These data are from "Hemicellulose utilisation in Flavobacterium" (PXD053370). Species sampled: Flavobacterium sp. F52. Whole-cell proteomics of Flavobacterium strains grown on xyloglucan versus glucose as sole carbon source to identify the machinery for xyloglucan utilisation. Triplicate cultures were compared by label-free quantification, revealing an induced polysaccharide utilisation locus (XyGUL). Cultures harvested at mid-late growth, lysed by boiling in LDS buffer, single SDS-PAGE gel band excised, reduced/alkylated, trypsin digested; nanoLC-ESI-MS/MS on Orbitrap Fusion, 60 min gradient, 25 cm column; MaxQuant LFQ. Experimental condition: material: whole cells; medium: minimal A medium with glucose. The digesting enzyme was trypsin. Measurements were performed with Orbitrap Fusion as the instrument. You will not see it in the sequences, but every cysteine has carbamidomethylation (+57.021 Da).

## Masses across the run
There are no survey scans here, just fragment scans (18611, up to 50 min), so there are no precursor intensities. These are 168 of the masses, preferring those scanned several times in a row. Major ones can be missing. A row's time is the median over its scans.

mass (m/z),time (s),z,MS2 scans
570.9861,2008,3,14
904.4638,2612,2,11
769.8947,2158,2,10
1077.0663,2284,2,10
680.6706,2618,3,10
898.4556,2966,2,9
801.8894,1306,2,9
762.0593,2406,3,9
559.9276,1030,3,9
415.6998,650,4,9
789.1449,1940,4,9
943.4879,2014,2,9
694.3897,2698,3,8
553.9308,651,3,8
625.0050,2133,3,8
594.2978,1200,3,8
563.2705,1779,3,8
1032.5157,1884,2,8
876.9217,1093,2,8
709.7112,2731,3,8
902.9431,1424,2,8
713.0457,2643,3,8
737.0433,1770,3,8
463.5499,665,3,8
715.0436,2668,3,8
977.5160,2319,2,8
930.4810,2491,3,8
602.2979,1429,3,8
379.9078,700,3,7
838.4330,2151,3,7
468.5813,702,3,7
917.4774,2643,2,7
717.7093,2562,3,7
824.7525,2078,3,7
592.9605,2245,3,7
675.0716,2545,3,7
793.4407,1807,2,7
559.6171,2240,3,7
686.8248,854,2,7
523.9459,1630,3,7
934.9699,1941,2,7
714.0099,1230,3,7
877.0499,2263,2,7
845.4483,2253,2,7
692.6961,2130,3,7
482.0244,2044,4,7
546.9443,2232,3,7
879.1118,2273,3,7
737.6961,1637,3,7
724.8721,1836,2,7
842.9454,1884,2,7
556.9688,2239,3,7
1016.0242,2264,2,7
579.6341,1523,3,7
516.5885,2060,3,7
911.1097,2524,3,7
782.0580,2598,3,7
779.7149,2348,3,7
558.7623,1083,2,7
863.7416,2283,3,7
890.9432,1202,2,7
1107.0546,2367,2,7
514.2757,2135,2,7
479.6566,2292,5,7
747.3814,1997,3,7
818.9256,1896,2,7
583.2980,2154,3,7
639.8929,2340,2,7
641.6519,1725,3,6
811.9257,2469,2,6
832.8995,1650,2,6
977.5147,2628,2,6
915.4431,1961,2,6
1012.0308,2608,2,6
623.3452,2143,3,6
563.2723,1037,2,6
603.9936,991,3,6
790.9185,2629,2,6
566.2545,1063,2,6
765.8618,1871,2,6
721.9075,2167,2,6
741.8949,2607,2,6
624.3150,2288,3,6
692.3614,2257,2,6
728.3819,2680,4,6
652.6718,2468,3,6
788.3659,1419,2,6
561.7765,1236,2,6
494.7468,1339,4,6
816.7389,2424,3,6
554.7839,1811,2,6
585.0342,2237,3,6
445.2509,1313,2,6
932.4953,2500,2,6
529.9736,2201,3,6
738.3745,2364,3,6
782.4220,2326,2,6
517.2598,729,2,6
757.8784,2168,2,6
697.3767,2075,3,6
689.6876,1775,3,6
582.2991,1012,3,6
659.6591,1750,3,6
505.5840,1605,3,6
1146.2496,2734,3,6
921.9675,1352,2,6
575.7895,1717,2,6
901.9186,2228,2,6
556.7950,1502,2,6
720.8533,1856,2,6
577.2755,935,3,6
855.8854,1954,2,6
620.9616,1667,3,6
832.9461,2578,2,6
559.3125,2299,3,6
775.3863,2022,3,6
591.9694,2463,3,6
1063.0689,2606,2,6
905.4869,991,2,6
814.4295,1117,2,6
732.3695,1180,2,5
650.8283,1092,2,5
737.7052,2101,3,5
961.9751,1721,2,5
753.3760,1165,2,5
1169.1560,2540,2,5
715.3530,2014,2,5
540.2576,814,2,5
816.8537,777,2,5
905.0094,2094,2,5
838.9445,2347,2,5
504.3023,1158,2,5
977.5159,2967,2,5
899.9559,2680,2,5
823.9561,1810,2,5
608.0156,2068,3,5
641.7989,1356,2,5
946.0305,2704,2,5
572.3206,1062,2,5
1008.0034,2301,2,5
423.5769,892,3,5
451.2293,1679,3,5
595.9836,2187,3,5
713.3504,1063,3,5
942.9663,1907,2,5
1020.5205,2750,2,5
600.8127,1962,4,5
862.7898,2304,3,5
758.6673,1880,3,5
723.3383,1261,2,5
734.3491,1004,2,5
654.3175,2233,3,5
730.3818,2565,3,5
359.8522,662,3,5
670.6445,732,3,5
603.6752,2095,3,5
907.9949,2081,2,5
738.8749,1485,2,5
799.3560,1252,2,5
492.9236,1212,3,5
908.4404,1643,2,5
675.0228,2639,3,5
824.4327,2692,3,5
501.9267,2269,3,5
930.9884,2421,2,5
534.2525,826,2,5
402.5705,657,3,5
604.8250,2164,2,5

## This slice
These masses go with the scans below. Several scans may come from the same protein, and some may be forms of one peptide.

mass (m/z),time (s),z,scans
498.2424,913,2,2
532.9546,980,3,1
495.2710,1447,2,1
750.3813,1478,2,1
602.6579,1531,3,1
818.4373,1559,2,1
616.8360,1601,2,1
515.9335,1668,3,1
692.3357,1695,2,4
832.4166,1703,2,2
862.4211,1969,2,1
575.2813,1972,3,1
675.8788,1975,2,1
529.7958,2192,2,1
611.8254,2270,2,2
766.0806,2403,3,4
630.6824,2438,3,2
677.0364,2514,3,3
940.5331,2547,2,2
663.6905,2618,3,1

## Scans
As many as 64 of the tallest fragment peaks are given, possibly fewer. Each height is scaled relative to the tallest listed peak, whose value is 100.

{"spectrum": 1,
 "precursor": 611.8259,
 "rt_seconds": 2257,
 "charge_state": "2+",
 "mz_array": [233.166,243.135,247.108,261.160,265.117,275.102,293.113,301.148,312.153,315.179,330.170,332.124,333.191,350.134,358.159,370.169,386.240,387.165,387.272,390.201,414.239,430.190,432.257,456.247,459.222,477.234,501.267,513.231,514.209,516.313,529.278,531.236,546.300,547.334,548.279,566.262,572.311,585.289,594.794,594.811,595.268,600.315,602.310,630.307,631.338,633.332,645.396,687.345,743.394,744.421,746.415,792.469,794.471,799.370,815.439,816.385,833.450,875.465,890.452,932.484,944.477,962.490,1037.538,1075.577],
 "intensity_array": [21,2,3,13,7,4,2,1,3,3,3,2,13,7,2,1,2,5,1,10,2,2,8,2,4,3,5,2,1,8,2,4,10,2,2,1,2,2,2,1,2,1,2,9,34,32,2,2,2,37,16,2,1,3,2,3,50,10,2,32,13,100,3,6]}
Putative IDs: {"FIESISNVWK": "50%", "FIESLSNVWK": "50%"}
The sequence fits with Ile and with Leu.
Fragment matches for the leading candidate:
a2 233.17
int(IE) 243.14
b2 261.16
int(SNV) 301.15
y2-18 315.18
y2 333.19
b3 390.20
y3 432.26
b4-18 459.22
b4 477.23
y4-17 529.28
y4 546.30
b5-18 572.31
y5 633.33
y6 746.42
y7-18 815.44
y7 833.45
b8 890.45
y8-18 944.48
y8 962.49
y9 1075.58
Apparently also in the isolation window: EYGMIDEVLR (2+, m/z 612.80): b2 293.11, b3 350.13, y3 387.27, y4 516.31, y5 631.34, y6 744.42, y7 875.47, y8 932.48

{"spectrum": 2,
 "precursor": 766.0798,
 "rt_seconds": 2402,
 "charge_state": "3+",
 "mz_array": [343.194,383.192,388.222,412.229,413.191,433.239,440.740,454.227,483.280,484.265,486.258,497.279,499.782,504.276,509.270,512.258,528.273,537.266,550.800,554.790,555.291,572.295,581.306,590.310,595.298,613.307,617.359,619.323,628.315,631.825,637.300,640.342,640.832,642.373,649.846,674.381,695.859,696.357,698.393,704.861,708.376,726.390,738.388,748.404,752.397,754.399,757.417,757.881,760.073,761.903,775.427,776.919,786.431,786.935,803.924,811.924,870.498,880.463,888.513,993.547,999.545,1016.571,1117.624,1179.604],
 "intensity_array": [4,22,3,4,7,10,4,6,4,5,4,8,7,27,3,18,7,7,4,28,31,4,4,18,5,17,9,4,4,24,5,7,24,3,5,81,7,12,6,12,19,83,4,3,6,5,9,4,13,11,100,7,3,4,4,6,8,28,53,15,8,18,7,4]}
Putative IDs: {"FGAHVTLPGIDATQLTGLAGQTK": "99%"}
Fragment matches:
int(TQL) 343.19
int(PGID) 383.19
y8(2+) 388.22
b8(2+) 412.23
b4 413.19
y4 433.24
b9(2+) 440.74
int(PGIDA) 454.23
a5 484.27
b10(2+) 497.28
y10-18(2+) 499.78
y5 504.28
b5 512.26
y11-17(2+) 550.80
b11(2+) 554.79
b11(2+) iso1 555.29
b12-18(2+) 581.31
b12(2+) 590.31
b6-18 595.30
b6 613.31
y6 617.36
b13-18(2+) 631.83
b13(2+) 640.83
y7 674.38
b14-18(2+) 695.86
b14-18(2+) iso1 696.36
a7 698.39
b14(2+) 704.86
b7-18 708.38
b7 726.39
b15-18(2+) 752.40
y8-18 757.42
prec-18(3+) 760.07
y8 775.43
y16-18(2+) 776.92
b16(2+) 811.92
y9-18 870.50
b9 880.46
y9 888.51
b10 993.55
y10-17 999.55
y10 1016.57
y11 1117.62
b12 1179.60

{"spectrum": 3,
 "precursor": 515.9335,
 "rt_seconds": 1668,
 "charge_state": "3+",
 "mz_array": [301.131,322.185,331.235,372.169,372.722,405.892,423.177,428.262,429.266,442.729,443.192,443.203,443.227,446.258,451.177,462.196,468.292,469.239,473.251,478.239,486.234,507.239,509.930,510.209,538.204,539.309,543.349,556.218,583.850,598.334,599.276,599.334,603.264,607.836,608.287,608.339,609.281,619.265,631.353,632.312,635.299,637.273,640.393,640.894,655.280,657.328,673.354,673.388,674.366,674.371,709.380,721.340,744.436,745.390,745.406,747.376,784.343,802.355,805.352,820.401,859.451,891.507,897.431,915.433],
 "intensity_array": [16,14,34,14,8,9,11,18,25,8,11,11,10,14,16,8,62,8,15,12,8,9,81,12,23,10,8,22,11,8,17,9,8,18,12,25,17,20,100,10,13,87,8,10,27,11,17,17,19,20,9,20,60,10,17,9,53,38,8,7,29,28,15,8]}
Putative IDs: {"EAMHSVFLYHAIK": "99%"}
Fragment matches:
int(YH) 301.13
int(HAI) 322.19
y3 331.24
int(YHA) 372.17
y6(2+) 372.72
y7(2+) 446.26
b4-18 451.18
y4 468.29
prec-18(3+) 509.93
b5-18 538.20
y9(2+) 539.31
b5 556.22
b10-18(2+) 599.28
y10-17(2+) 599.33
y10(2+) 607.84
b10(2+) 608.29
y10(2+) iso1 608.34
y5 631.35
b6-18 637.27
b6 655.28
y11(2+) 673.35
y6 744.44
b7-18 784.34
b7 802.36
y7 891.51
b8-18 897.43
b8 915.43

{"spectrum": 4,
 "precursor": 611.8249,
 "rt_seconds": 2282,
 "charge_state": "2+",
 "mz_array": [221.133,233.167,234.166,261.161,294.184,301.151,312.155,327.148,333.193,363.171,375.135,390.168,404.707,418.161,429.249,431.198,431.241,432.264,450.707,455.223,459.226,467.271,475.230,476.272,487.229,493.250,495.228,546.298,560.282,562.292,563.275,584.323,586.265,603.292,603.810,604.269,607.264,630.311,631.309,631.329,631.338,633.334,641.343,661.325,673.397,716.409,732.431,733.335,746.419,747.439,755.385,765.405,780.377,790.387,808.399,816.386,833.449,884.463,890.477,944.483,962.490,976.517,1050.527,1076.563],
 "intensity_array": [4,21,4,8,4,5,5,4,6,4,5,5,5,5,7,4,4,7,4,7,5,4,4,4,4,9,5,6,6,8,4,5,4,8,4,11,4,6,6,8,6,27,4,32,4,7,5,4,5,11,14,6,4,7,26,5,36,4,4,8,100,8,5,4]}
Putative IDs: {"FIESISNVWK": "50%", "FIESLSNVWK": "50%"}
The sequence fits with Ile and with Leu.
Fragment matches for the leading candidate:
a2 233.17
b2 261.16
int(SNV) 301.15
y2 333.19
y3 432.26
b4-18 459.23
int(SNVW) 487.23
y4 546.30
y5 633.33
y6 746.42
y7 833.45
b8 890.48
y8-18 944.48
y8 962.49

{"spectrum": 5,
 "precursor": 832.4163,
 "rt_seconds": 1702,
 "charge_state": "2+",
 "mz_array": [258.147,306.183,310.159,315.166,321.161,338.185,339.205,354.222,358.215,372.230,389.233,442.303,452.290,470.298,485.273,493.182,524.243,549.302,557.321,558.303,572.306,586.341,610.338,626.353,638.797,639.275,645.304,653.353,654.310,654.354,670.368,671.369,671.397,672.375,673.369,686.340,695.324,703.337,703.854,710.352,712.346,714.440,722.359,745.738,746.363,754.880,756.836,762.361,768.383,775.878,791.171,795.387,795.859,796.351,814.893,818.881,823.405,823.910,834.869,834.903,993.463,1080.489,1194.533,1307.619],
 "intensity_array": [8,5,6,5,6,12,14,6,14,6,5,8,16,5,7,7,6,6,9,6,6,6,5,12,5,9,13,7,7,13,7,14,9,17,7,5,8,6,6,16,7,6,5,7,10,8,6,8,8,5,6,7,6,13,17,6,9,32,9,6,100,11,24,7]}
Putative IDs: {"GVTVLNSPGTVDADYR": "99%"}
Fragment matches:
b3 258.15
int(LNS) 315.17
y2-17 321.16
y2 338.19
b4-18 339.21
a5 442.30
b5-18 452.29
b5 470.30
y4 524.24
y5 639.28
y12-18(2+) 645.30
b7-18 653.35
y12(2+) 654.31
b7-17 654.35
b7 671.37
y13-17(2+) 695.32
y13(2+) 703.85
y15-17(2+) 795.39
prec-18(2+) 823.41
prec-17(2+) 823.91
y9 993.46
y10 1080.49
y11 1194.53
y12 1307.62

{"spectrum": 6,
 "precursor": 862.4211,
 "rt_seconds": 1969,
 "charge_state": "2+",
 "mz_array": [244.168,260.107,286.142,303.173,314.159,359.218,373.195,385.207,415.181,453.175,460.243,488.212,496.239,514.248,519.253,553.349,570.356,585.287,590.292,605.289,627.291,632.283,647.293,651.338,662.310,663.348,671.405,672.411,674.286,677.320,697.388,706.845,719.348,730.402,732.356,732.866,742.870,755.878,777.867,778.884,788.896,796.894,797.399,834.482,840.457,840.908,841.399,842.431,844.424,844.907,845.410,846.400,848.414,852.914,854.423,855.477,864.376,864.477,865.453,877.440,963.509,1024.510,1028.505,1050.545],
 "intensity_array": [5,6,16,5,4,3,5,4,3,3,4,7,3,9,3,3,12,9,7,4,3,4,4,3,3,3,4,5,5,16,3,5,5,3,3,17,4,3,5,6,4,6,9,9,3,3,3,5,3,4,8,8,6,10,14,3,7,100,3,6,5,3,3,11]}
Putative IDs: {"MQLDWSEYTPTKPK": "99%"}
Fragment matches:
y2 244.17
b2 260.11
b3 373.20
b4 488.21
y5 570.36
y6 671.41
b5 674.29
y12(2+) 732.87
y13(2+) 796.89
y13(2+) iso1 797.40
y7 834.48
y8 963.51
y9 1050.55

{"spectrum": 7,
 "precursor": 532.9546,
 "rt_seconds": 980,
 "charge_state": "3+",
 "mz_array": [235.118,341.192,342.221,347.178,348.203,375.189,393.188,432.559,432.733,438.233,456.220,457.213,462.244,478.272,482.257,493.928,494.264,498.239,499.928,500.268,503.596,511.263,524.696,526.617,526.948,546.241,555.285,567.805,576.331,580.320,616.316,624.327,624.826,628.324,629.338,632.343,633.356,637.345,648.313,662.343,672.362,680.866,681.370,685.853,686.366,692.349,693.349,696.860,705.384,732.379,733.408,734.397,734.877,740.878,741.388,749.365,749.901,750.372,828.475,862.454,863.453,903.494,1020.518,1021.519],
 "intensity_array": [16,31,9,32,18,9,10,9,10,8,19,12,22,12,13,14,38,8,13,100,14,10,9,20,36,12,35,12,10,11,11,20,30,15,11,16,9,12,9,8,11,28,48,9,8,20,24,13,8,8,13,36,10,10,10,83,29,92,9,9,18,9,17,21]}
Putative IDs: none found

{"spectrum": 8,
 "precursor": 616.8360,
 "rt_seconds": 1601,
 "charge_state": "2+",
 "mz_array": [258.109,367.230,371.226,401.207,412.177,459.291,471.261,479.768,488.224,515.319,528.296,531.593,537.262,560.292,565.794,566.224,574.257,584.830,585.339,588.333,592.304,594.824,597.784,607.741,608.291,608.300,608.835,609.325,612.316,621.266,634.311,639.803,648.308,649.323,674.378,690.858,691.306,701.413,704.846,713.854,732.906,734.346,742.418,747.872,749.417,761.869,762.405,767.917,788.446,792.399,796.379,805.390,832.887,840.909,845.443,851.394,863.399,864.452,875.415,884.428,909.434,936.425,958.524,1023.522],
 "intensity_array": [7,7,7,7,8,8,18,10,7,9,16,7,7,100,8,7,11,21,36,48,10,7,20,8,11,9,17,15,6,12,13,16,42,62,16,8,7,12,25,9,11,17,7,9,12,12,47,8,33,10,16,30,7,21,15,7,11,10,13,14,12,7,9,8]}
Putative IDs: {"IPIM[Oxidation]IGGATTSR": "90%"}
Fragment matches:
b4 471.26
y11-64(2+) 528.30
y11(2+) 560.29
y6 592.30
y7 649.32
y8 762.41
y9-64 845.44
y9 909.43
y10-64 958.52

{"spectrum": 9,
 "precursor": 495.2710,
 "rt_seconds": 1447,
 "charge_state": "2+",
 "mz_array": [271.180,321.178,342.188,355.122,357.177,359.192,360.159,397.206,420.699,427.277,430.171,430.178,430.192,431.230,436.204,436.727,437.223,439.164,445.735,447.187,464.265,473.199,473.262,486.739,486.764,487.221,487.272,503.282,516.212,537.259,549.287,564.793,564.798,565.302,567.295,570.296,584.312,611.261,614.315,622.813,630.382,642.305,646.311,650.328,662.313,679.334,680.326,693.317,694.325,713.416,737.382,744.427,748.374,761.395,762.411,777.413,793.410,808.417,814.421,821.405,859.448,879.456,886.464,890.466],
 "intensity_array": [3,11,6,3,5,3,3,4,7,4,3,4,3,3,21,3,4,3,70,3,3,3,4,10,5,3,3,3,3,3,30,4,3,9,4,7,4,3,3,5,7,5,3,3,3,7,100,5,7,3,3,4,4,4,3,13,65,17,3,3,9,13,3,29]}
Putative IDs: {"VPIMIDSSK": "99%"}
Fragment matches:
y3 321.18
int(MID) 360.16
y7(2+) 397.21
y4 436.20
y8-18(2+) 436.73
y8-17(2+) 437.22
y8(2+) 445.74
int(MIDS) 447.19
y5 549.29
int(PIMID) 570.30
y6-18 662.31
y6 680.33
y7 793.41
y8 890.47

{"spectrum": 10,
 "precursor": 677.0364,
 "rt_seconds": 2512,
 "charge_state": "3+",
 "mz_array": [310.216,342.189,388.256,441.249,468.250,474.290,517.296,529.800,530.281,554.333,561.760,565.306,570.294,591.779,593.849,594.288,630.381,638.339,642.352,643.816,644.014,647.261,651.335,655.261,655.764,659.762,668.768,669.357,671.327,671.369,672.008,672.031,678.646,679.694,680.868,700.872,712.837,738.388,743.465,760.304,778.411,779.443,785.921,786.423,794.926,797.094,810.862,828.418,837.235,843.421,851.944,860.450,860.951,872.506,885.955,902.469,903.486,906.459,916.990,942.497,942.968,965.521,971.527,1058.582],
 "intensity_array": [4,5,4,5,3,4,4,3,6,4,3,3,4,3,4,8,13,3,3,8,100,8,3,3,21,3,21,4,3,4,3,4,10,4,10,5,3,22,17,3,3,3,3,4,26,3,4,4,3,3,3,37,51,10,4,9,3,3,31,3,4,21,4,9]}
Putative IDs: {"VPIMIDSSKWEIIEAGLK": "99%"}
Fragment matches:
b3 310.22
y4 388.26
b4 441.25
y5 517.30
y9(2+) 529.80
b5 554.33
b10-18(2+) 570.29
y10(2+) 593.85
y6 630.38
b11(2+) 643.82
y17(3+) 644.01
b6 669.36
prec-17(3+) 671.37
y12(2+) 680.87
y13(2+) 738.39
y7 743.47
y14-18(2+) 785.92
y14-17(2+) 786.42
y14(2+) 794.93
b8 843.42
y15-17(2+) 851.94
y15(2+) 860.45
y15(2+) iso1 860.95
y8 872.51
y16(2+) 916.99
y17(2+) 965.52
b9 971.53
y9 1058.58

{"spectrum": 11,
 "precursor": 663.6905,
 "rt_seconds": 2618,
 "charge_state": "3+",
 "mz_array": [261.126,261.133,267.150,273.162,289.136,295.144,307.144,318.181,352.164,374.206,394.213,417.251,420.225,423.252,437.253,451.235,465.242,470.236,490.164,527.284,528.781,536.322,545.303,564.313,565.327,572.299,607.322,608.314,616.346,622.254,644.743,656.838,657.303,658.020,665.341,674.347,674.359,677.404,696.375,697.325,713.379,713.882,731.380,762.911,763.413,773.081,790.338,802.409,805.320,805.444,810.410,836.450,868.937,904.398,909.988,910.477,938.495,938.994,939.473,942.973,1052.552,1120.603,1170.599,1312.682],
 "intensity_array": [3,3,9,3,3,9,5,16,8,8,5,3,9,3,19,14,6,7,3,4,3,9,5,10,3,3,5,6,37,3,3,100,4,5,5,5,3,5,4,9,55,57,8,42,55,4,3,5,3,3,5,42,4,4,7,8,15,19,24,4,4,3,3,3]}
Putative IDs: {"LGFFVLPYIHADPVLCK": "99%"}
Fragment matches:
int(FF-28) 267.15
int(FF) 295.14
y2 307.14
b3 318.18
int(GFF) 352.16
int(LPY) 374.21
int(FFV) 394.21
y3 420.23
a4 437.25
int(GFFV) 451.24
b4 465.24
y8(2+) 470.24
a5 536.32
b5 564.31
y10(2+) 608.31
y5 616.35
y11(2+) 656.84
prec-17(3+) 658.02
b6 677.40
int(PYIHAD) 697.33
y12(2+) 713.38
y12(2+) iso1 713.88
y6 731.38
y13(2+) 762.91
y13(2+) iso1 763.41
y7 802.41
y14(2+) 836.45
y15(2+) 909.99
y16(2+) 938.50
y16(2+) iso1 938.99
y8 939.47
y9 1052.55
y11 1312.68

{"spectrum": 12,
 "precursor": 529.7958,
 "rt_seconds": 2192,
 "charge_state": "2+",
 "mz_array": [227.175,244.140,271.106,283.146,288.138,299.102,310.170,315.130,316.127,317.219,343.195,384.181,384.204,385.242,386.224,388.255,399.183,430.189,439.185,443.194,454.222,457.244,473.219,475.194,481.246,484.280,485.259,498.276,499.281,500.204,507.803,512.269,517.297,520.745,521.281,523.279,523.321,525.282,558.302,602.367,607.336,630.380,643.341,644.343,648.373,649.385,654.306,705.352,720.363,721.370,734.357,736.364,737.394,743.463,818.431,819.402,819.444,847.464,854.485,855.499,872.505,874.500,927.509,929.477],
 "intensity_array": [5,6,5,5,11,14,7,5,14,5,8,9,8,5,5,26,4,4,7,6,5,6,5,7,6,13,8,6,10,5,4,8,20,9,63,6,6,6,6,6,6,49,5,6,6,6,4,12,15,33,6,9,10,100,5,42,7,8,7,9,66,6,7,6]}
Against scan 10, the neutral mass is about 970.51 Da lighter. Recurring here: that scan's y4, y5, y6, y7 and y8.
Putative IDs: {"WEIIEAGLK": "99%"}
Fragment matches:
int(II) 227.18
b2 316.13
y3 317.22
y4 388.26
int(EIIE) 485.26
y5-18 499.28
y5 517.30
prec-17(2+) 521.28
y6 630.38
y7 743.46
y8 872.51

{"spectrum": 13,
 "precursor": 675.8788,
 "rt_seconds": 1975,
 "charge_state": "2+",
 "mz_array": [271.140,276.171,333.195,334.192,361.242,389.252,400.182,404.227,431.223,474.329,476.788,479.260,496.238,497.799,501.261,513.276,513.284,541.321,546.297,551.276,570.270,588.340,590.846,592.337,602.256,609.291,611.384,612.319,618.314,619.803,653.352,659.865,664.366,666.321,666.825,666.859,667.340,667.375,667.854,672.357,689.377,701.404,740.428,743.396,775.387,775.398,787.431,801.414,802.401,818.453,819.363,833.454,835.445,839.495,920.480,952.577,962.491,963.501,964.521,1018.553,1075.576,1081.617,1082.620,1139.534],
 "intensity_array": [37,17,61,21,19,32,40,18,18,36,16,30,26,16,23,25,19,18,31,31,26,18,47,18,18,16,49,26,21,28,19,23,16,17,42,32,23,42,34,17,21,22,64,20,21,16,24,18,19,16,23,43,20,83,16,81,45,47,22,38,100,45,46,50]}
Putative IDs: {"KFIESISNVWK": "45%", "KFIESLSNVWK": "45%"}
The sequence fits with Ile and with Leu.
Fragment matches for the leading candidate:
b2 276.17
y2 333.20
b3 389.25
b4-17 501.26
y4 546.30
prec-18(2+) 666.86
b7-18 787.43
y7 833.45
y8 962.49
y8 iso1 963.50
b9 1018.55
y9 1075.58

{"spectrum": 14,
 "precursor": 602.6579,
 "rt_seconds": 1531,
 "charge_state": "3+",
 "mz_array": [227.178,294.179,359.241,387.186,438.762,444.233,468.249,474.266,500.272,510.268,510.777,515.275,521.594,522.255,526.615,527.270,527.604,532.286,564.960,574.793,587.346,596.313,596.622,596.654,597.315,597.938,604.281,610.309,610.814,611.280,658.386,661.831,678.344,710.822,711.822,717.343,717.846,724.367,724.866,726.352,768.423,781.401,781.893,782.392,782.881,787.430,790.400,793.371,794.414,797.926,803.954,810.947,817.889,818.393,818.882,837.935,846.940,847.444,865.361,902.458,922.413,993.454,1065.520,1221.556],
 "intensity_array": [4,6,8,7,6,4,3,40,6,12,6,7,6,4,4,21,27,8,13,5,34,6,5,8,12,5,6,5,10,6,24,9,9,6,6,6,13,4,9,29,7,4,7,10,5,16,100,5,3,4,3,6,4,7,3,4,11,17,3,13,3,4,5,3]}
Putative IDs: {"LIKEEKYDEALDIAR": "99%"}
Fragment matches:
b2 227.18
y5(2+) 294.18
y3 359.24
int(KEE) 387.19
y4 474.27
int(IKEE) 500.27
b8(2+) 510.27
y13(3+) 527.27
y13(3+) iso1 527.60
y14(3+) 564.96
b9(2+) 574.79
y5 587.35
prec-18(3+) 596.65
y10(2+) 597.32
b10(2+) 610.31
y6 658.39
y11(2+) 661.83
y12-18(2+) 717.34
y12-17(2+) 717.85
b12(2+) 724.37
y12(2+) 726.35
y13-18(2+) 781.40
y13-17(2+) 781.89
y13-17(2+) iso1 782.39
y7 787.43
y13(2+) 790.40
y14-18(2+) 837.94
y14(2+) 846.94
y14(2+) iso1 847.44
y8 902.46
y9 1065.52

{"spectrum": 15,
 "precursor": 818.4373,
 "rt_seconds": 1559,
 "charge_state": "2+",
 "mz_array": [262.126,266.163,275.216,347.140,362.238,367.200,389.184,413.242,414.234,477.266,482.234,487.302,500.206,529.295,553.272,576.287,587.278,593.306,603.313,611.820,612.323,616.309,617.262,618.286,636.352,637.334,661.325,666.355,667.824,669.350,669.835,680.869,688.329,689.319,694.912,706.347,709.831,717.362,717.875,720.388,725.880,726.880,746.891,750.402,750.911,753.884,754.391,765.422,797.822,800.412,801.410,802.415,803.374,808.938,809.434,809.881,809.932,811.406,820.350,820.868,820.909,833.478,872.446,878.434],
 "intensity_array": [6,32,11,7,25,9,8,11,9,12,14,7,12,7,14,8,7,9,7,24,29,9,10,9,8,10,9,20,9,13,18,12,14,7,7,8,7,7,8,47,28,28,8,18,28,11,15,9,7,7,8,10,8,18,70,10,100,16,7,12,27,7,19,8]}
Putative IDs: not identified
Several fragments fit a peptide of similar m/z: ALLDQNFIKDDSKK (2+, m/z 817.94): y3 362.24, b4 413.24, y4 477.27, y6 720.39, y7 833.48

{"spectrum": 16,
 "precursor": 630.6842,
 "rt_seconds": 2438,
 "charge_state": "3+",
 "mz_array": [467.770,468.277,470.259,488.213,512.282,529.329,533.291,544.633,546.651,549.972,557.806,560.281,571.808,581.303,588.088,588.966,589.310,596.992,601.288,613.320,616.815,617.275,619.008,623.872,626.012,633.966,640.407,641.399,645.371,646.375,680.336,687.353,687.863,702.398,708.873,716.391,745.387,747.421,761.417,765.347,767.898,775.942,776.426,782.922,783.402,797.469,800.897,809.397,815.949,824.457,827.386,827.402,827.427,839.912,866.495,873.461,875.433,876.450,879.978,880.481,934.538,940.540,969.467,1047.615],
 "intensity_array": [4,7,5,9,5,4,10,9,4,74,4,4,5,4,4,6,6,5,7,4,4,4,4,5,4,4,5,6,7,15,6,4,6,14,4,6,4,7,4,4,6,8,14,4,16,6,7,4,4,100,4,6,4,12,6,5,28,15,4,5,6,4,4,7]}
Putative IDs: unidentified

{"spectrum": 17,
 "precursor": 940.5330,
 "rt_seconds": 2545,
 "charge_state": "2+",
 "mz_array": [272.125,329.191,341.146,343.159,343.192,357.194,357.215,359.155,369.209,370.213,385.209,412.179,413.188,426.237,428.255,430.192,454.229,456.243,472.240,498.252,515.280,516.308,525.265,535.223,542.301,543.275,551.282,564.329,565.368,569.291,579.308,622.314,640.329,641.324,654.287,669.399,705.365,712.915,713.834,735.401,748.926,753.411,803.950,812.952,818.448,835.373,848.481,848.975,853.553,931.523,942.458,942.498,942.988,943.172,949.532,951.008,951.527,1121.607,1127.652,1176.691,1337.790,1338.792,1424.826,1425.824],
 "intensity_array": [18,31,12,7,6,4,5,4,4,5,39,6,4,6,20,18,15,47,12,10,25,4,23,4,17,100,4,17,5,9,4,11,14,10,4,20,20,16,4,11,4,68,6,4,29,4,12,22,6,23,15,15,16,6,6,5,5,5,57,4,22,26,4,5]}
Putative IDs: {"AIAEASPIPVILYNVPGR": "99%"}
Fragment matches:
int(AEA) 272.13
y3 329.19
int(AEAS) 359.16
int(ASPI) 369.21
b4 385.21
y4 428.26
b5 456.24
a6 515.28
b6-18 525.27
y5 542.30
b6 543.28
y10(2+) 564.33
b7-18 622.31
b7 640.33
y12(2+) 669.40
y6 705.37
y13(2+) 712.92
b8-18 735.40
b8 753.41
y15-18(2+) 803.95
y15(2+) 812.95
y7 818.45
y16(2+) 848.48
y16(2+) iso1 848.98
y8 931.52
b10 949.53
y10 1127.65
y12 1337.79
y12 iso1 1338.79
y13 1424.83
y13 iso1 1425.82

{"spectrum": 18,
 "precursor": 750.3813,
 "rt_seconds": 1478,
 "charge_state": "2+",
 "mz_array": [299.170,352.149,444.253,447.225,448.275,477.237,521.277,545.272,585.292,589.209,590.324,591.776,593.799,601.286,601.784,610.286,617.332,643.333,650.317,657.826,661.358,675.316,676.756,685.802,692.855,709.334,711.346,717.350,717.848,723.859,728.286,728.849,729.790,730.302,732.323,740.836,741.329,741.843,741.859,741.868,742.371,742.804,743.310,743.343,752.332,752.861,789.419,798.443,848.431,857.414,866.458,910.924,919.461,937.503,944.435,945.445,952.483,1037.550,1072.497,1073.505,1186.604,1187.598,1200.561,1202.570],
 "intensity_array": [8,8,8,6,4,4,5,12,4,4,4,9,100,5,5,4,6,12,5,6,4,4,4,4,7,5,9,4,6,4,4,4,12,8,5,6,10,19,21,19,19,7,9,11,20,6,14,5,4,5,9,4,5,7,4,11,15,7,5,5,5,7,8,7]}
Putative IDs: {"DVVPHYQALSSAGR": "99%"}
Fragment matches:
y5 477.24
y10(2+) 545.27
y11-17(2+) 585.29
y6 590.32
y11(2+) 593.80
y12(2+) 643.33
y7 661.36
b6 711.35
prec-17(2+) 741.87
prec-17(2+) iso1 742.37
y8 789.42
y9 952.48
y10-17 1072.50
y10-17 iso1 1073.51
y11 1186.60
y11 iso1 1187.60

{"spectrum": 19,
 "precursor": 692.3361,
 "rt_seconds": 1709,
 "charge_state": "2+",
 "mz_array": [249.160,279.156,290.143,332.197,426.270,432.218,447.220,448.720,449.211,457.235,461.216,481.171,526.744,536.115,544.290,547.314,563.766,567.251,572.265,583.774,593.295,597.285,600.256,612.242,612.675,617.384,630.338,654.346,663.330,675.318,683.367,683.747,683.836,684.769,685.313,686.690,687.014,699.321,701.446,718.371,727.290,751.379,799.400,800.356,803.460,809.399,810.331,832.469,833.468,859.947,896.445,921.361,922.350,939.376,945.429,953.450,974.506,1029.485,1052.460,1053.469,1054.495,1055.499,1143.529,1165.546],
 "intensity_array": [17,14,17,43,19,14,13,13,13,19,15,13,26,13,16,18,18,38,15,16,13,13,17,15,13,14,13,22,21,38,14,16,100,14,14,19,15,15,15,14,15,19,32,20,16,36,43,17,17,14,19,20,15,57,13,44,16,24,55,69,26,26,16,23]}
Putative IDs: {"AFIIENENYDR": "70%", "AFILENENYDR": "10%", "something else": "20%"}
The sequence fits with Ile and with Leu.
Fragment matches for the leading candidate:
y2 290.14
b3 332.20
y8(2+) 526.74
y4 567.25
b7-18 799.40
y6 810.33
y7-18 921.36
y7-17 922.35
y7 939.38
y8 1052.46
y8 iso1 1053.47
y9 1165.55

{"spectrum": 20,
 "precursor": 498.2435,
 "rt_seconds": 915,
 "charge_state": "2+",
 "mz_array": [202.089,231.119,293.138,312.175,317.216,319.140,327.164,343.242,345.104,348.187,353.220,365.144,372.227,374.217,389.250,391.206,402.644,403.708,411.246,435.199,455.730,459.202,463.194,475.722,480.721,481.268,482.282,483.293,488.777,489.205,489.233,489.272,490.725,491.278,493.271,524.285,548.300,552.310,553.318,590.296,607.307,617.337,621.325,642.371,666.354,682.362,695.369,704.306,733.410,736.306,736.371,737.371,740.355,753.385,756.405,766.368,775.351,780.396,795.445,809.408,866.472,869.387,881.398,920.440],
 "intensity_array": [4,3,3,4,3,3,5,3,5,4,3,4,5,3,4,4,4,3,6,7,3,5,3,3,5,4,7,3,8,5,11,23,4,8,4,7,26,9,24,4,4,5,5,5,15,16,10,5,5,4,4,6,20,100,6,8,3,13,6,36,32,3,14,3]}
Putative IDs: {"GEGGFGSTGVK": "90%"}
Fragment matches:
y7(2+) 348.19
prec-18(2+) 489.23
y5 491.28
y6 548.30
y7 695.37
y9 809.41
y10-18 920.44
Apparently also in the isolation window: KISNYITR (2+, m/z 497.79): y3 389.25, y4 552.31, y5 666.35, y6 753.39, y7 866.47

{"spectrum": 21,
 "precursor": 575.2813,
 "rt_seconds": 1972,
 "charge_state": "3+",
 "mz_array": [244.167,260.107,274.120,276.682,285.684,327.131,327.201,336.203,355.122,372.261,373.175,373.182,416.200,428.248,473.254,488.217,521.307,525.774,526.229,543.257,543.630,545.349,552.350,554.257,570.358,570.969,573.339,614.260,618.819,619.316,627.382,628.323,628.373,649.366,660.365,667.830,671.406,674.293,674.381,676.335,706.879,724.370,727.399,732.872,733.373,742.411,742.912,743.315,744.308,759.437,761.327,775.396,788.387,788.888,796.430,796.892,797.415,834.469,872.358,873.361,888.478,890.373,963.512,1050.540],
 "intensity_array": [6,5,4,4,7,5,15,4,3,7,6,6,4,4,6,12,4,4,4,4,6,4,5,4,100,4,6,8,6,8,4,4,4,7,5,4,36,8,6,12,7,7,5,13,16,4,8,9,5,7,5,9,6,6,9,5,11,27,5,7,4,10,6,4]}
Same neutral mass as scan 6, at another charge and at about the same time. Shared peaks include that scan's y2, y5, y6, y7, y8, y9, y12(2+) and y13(2+).
Putative IDs: {"MQLDWSEYTPTKPK": "99%"}
Fragment matches:
y2 244.17
b2 260.11
int(WS) 274.12
y5-18(2+) 276.68
y5(2+) 285.68
y6-18(2+) 327.20
y6(2+) 336.20
y3 372.26
int(TPTK) 428.25
y8-18(2+) 473.25
b4 488.22
y9(2+) 525.77
int(QLDW) 543.26
y5-18 552.35
y5 570.36
y10(2+) 618.82
y10(2+) iso1 619.32
y11-17(2+) 667.83
y6 671.41
b5 674.29
y11(2+) 676.34
y12-17(2+) 724.37
y12(2+) 732.87
y12(2+) iso1 733.37
b6-18 743.32
b6-17 744.31
b6 761.33
y13-17(2+) 788.39
y13-17(2+) iso1 788.89
y13(2+) 796.89
y7 834.47
b7-18 872.36
b7-17 873.36
b7 890.37
y8 963.51
y9 1050.54

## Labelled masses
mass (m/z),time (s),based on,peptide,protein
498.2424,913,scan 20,GEGGFGSTGVK,dut
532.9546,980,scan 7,not assigned,-
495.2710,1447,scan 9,VPIMIDSSK,Methionine synthase (A0AAC9GH92)
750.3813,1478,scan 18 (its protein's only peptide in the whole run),DVVPHYQALSSAGR,DUF2183 domain containing protein (A0A444W1N6) (rests on one peptide)
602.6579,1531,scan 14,LIKEEKYDEALDIAR,Methionine synthase (A0AAC9GH92)
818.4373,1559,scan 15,not assigned,-
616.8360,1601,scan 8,IPIM[Oxidation]IGGATTSR,Methionine synthase (A0AAC9GH92)
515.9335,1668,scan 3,EAMHSVFLYHAIK,Methionine synthase (A0AAC9GH92)
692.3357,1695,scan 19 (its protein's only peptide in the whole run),AFIIENENYDR (uncertain),"isochorismate synthase (A0A444W5J8), if the peptide is right (rests on one peptide)"
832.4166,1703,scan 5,GVTVLNSPGTVDADYR,dut
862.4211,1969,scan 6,MQLDWSEYTPTKPK,Methionine synthase (A0AAC9GH92)
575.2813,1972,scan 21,MQLDWSEYTPTKPK,Methionine synthase (A0AAC9GH92)
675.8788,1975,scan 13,KFIESISNVWK (I or L uncertain),secY
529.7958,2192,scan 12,WEIIEAGLK,Methionine synthase (A0AAC9GH92)
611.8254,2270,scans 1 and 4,FIESISNVWK (I or L uncertain),secY
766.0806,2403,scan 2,FGAHVTLPGIDATQLTGLAGQTK,secY
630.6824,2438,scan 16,not assigned,-
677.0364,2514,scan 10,VPIMIDSSKWEIIEAGLK,Methionine synthase (A0AAC9GH92)
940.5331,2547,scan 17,AIAEASPIPVILYNVPGR,dapA
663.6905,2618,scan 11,LGFFVLPYIHADPVLCK,-

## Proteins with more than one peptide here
- Scans 1, 2, 4 and 13: 3 peptides of Protein translocase subunit SecY (secY, A0A1G5J7X1, Flavobacterium anhuiense). These scans cover residues 3-13 and 33-55 of its 448 residues.
- Scans 3, 6, 8, 9, 10, 12, 14 and 21: 7 peptides of Methionine synthase (metH_1, A0AAC9GH92, Flavobacterium anhuiense). These scans cover residues 42-56, 97-114, 245-257, 496-507 and 581-594 of its 891 residues.
- Scans 5 and 20: 2 peptides of Deoxyuridine 5'-triphosphate nucleotidohydrolase (dut, A0A1G5BW74, Flavobacterium anhuiense). These scans cover residues 71-86 and 134-144 of its 144 residues.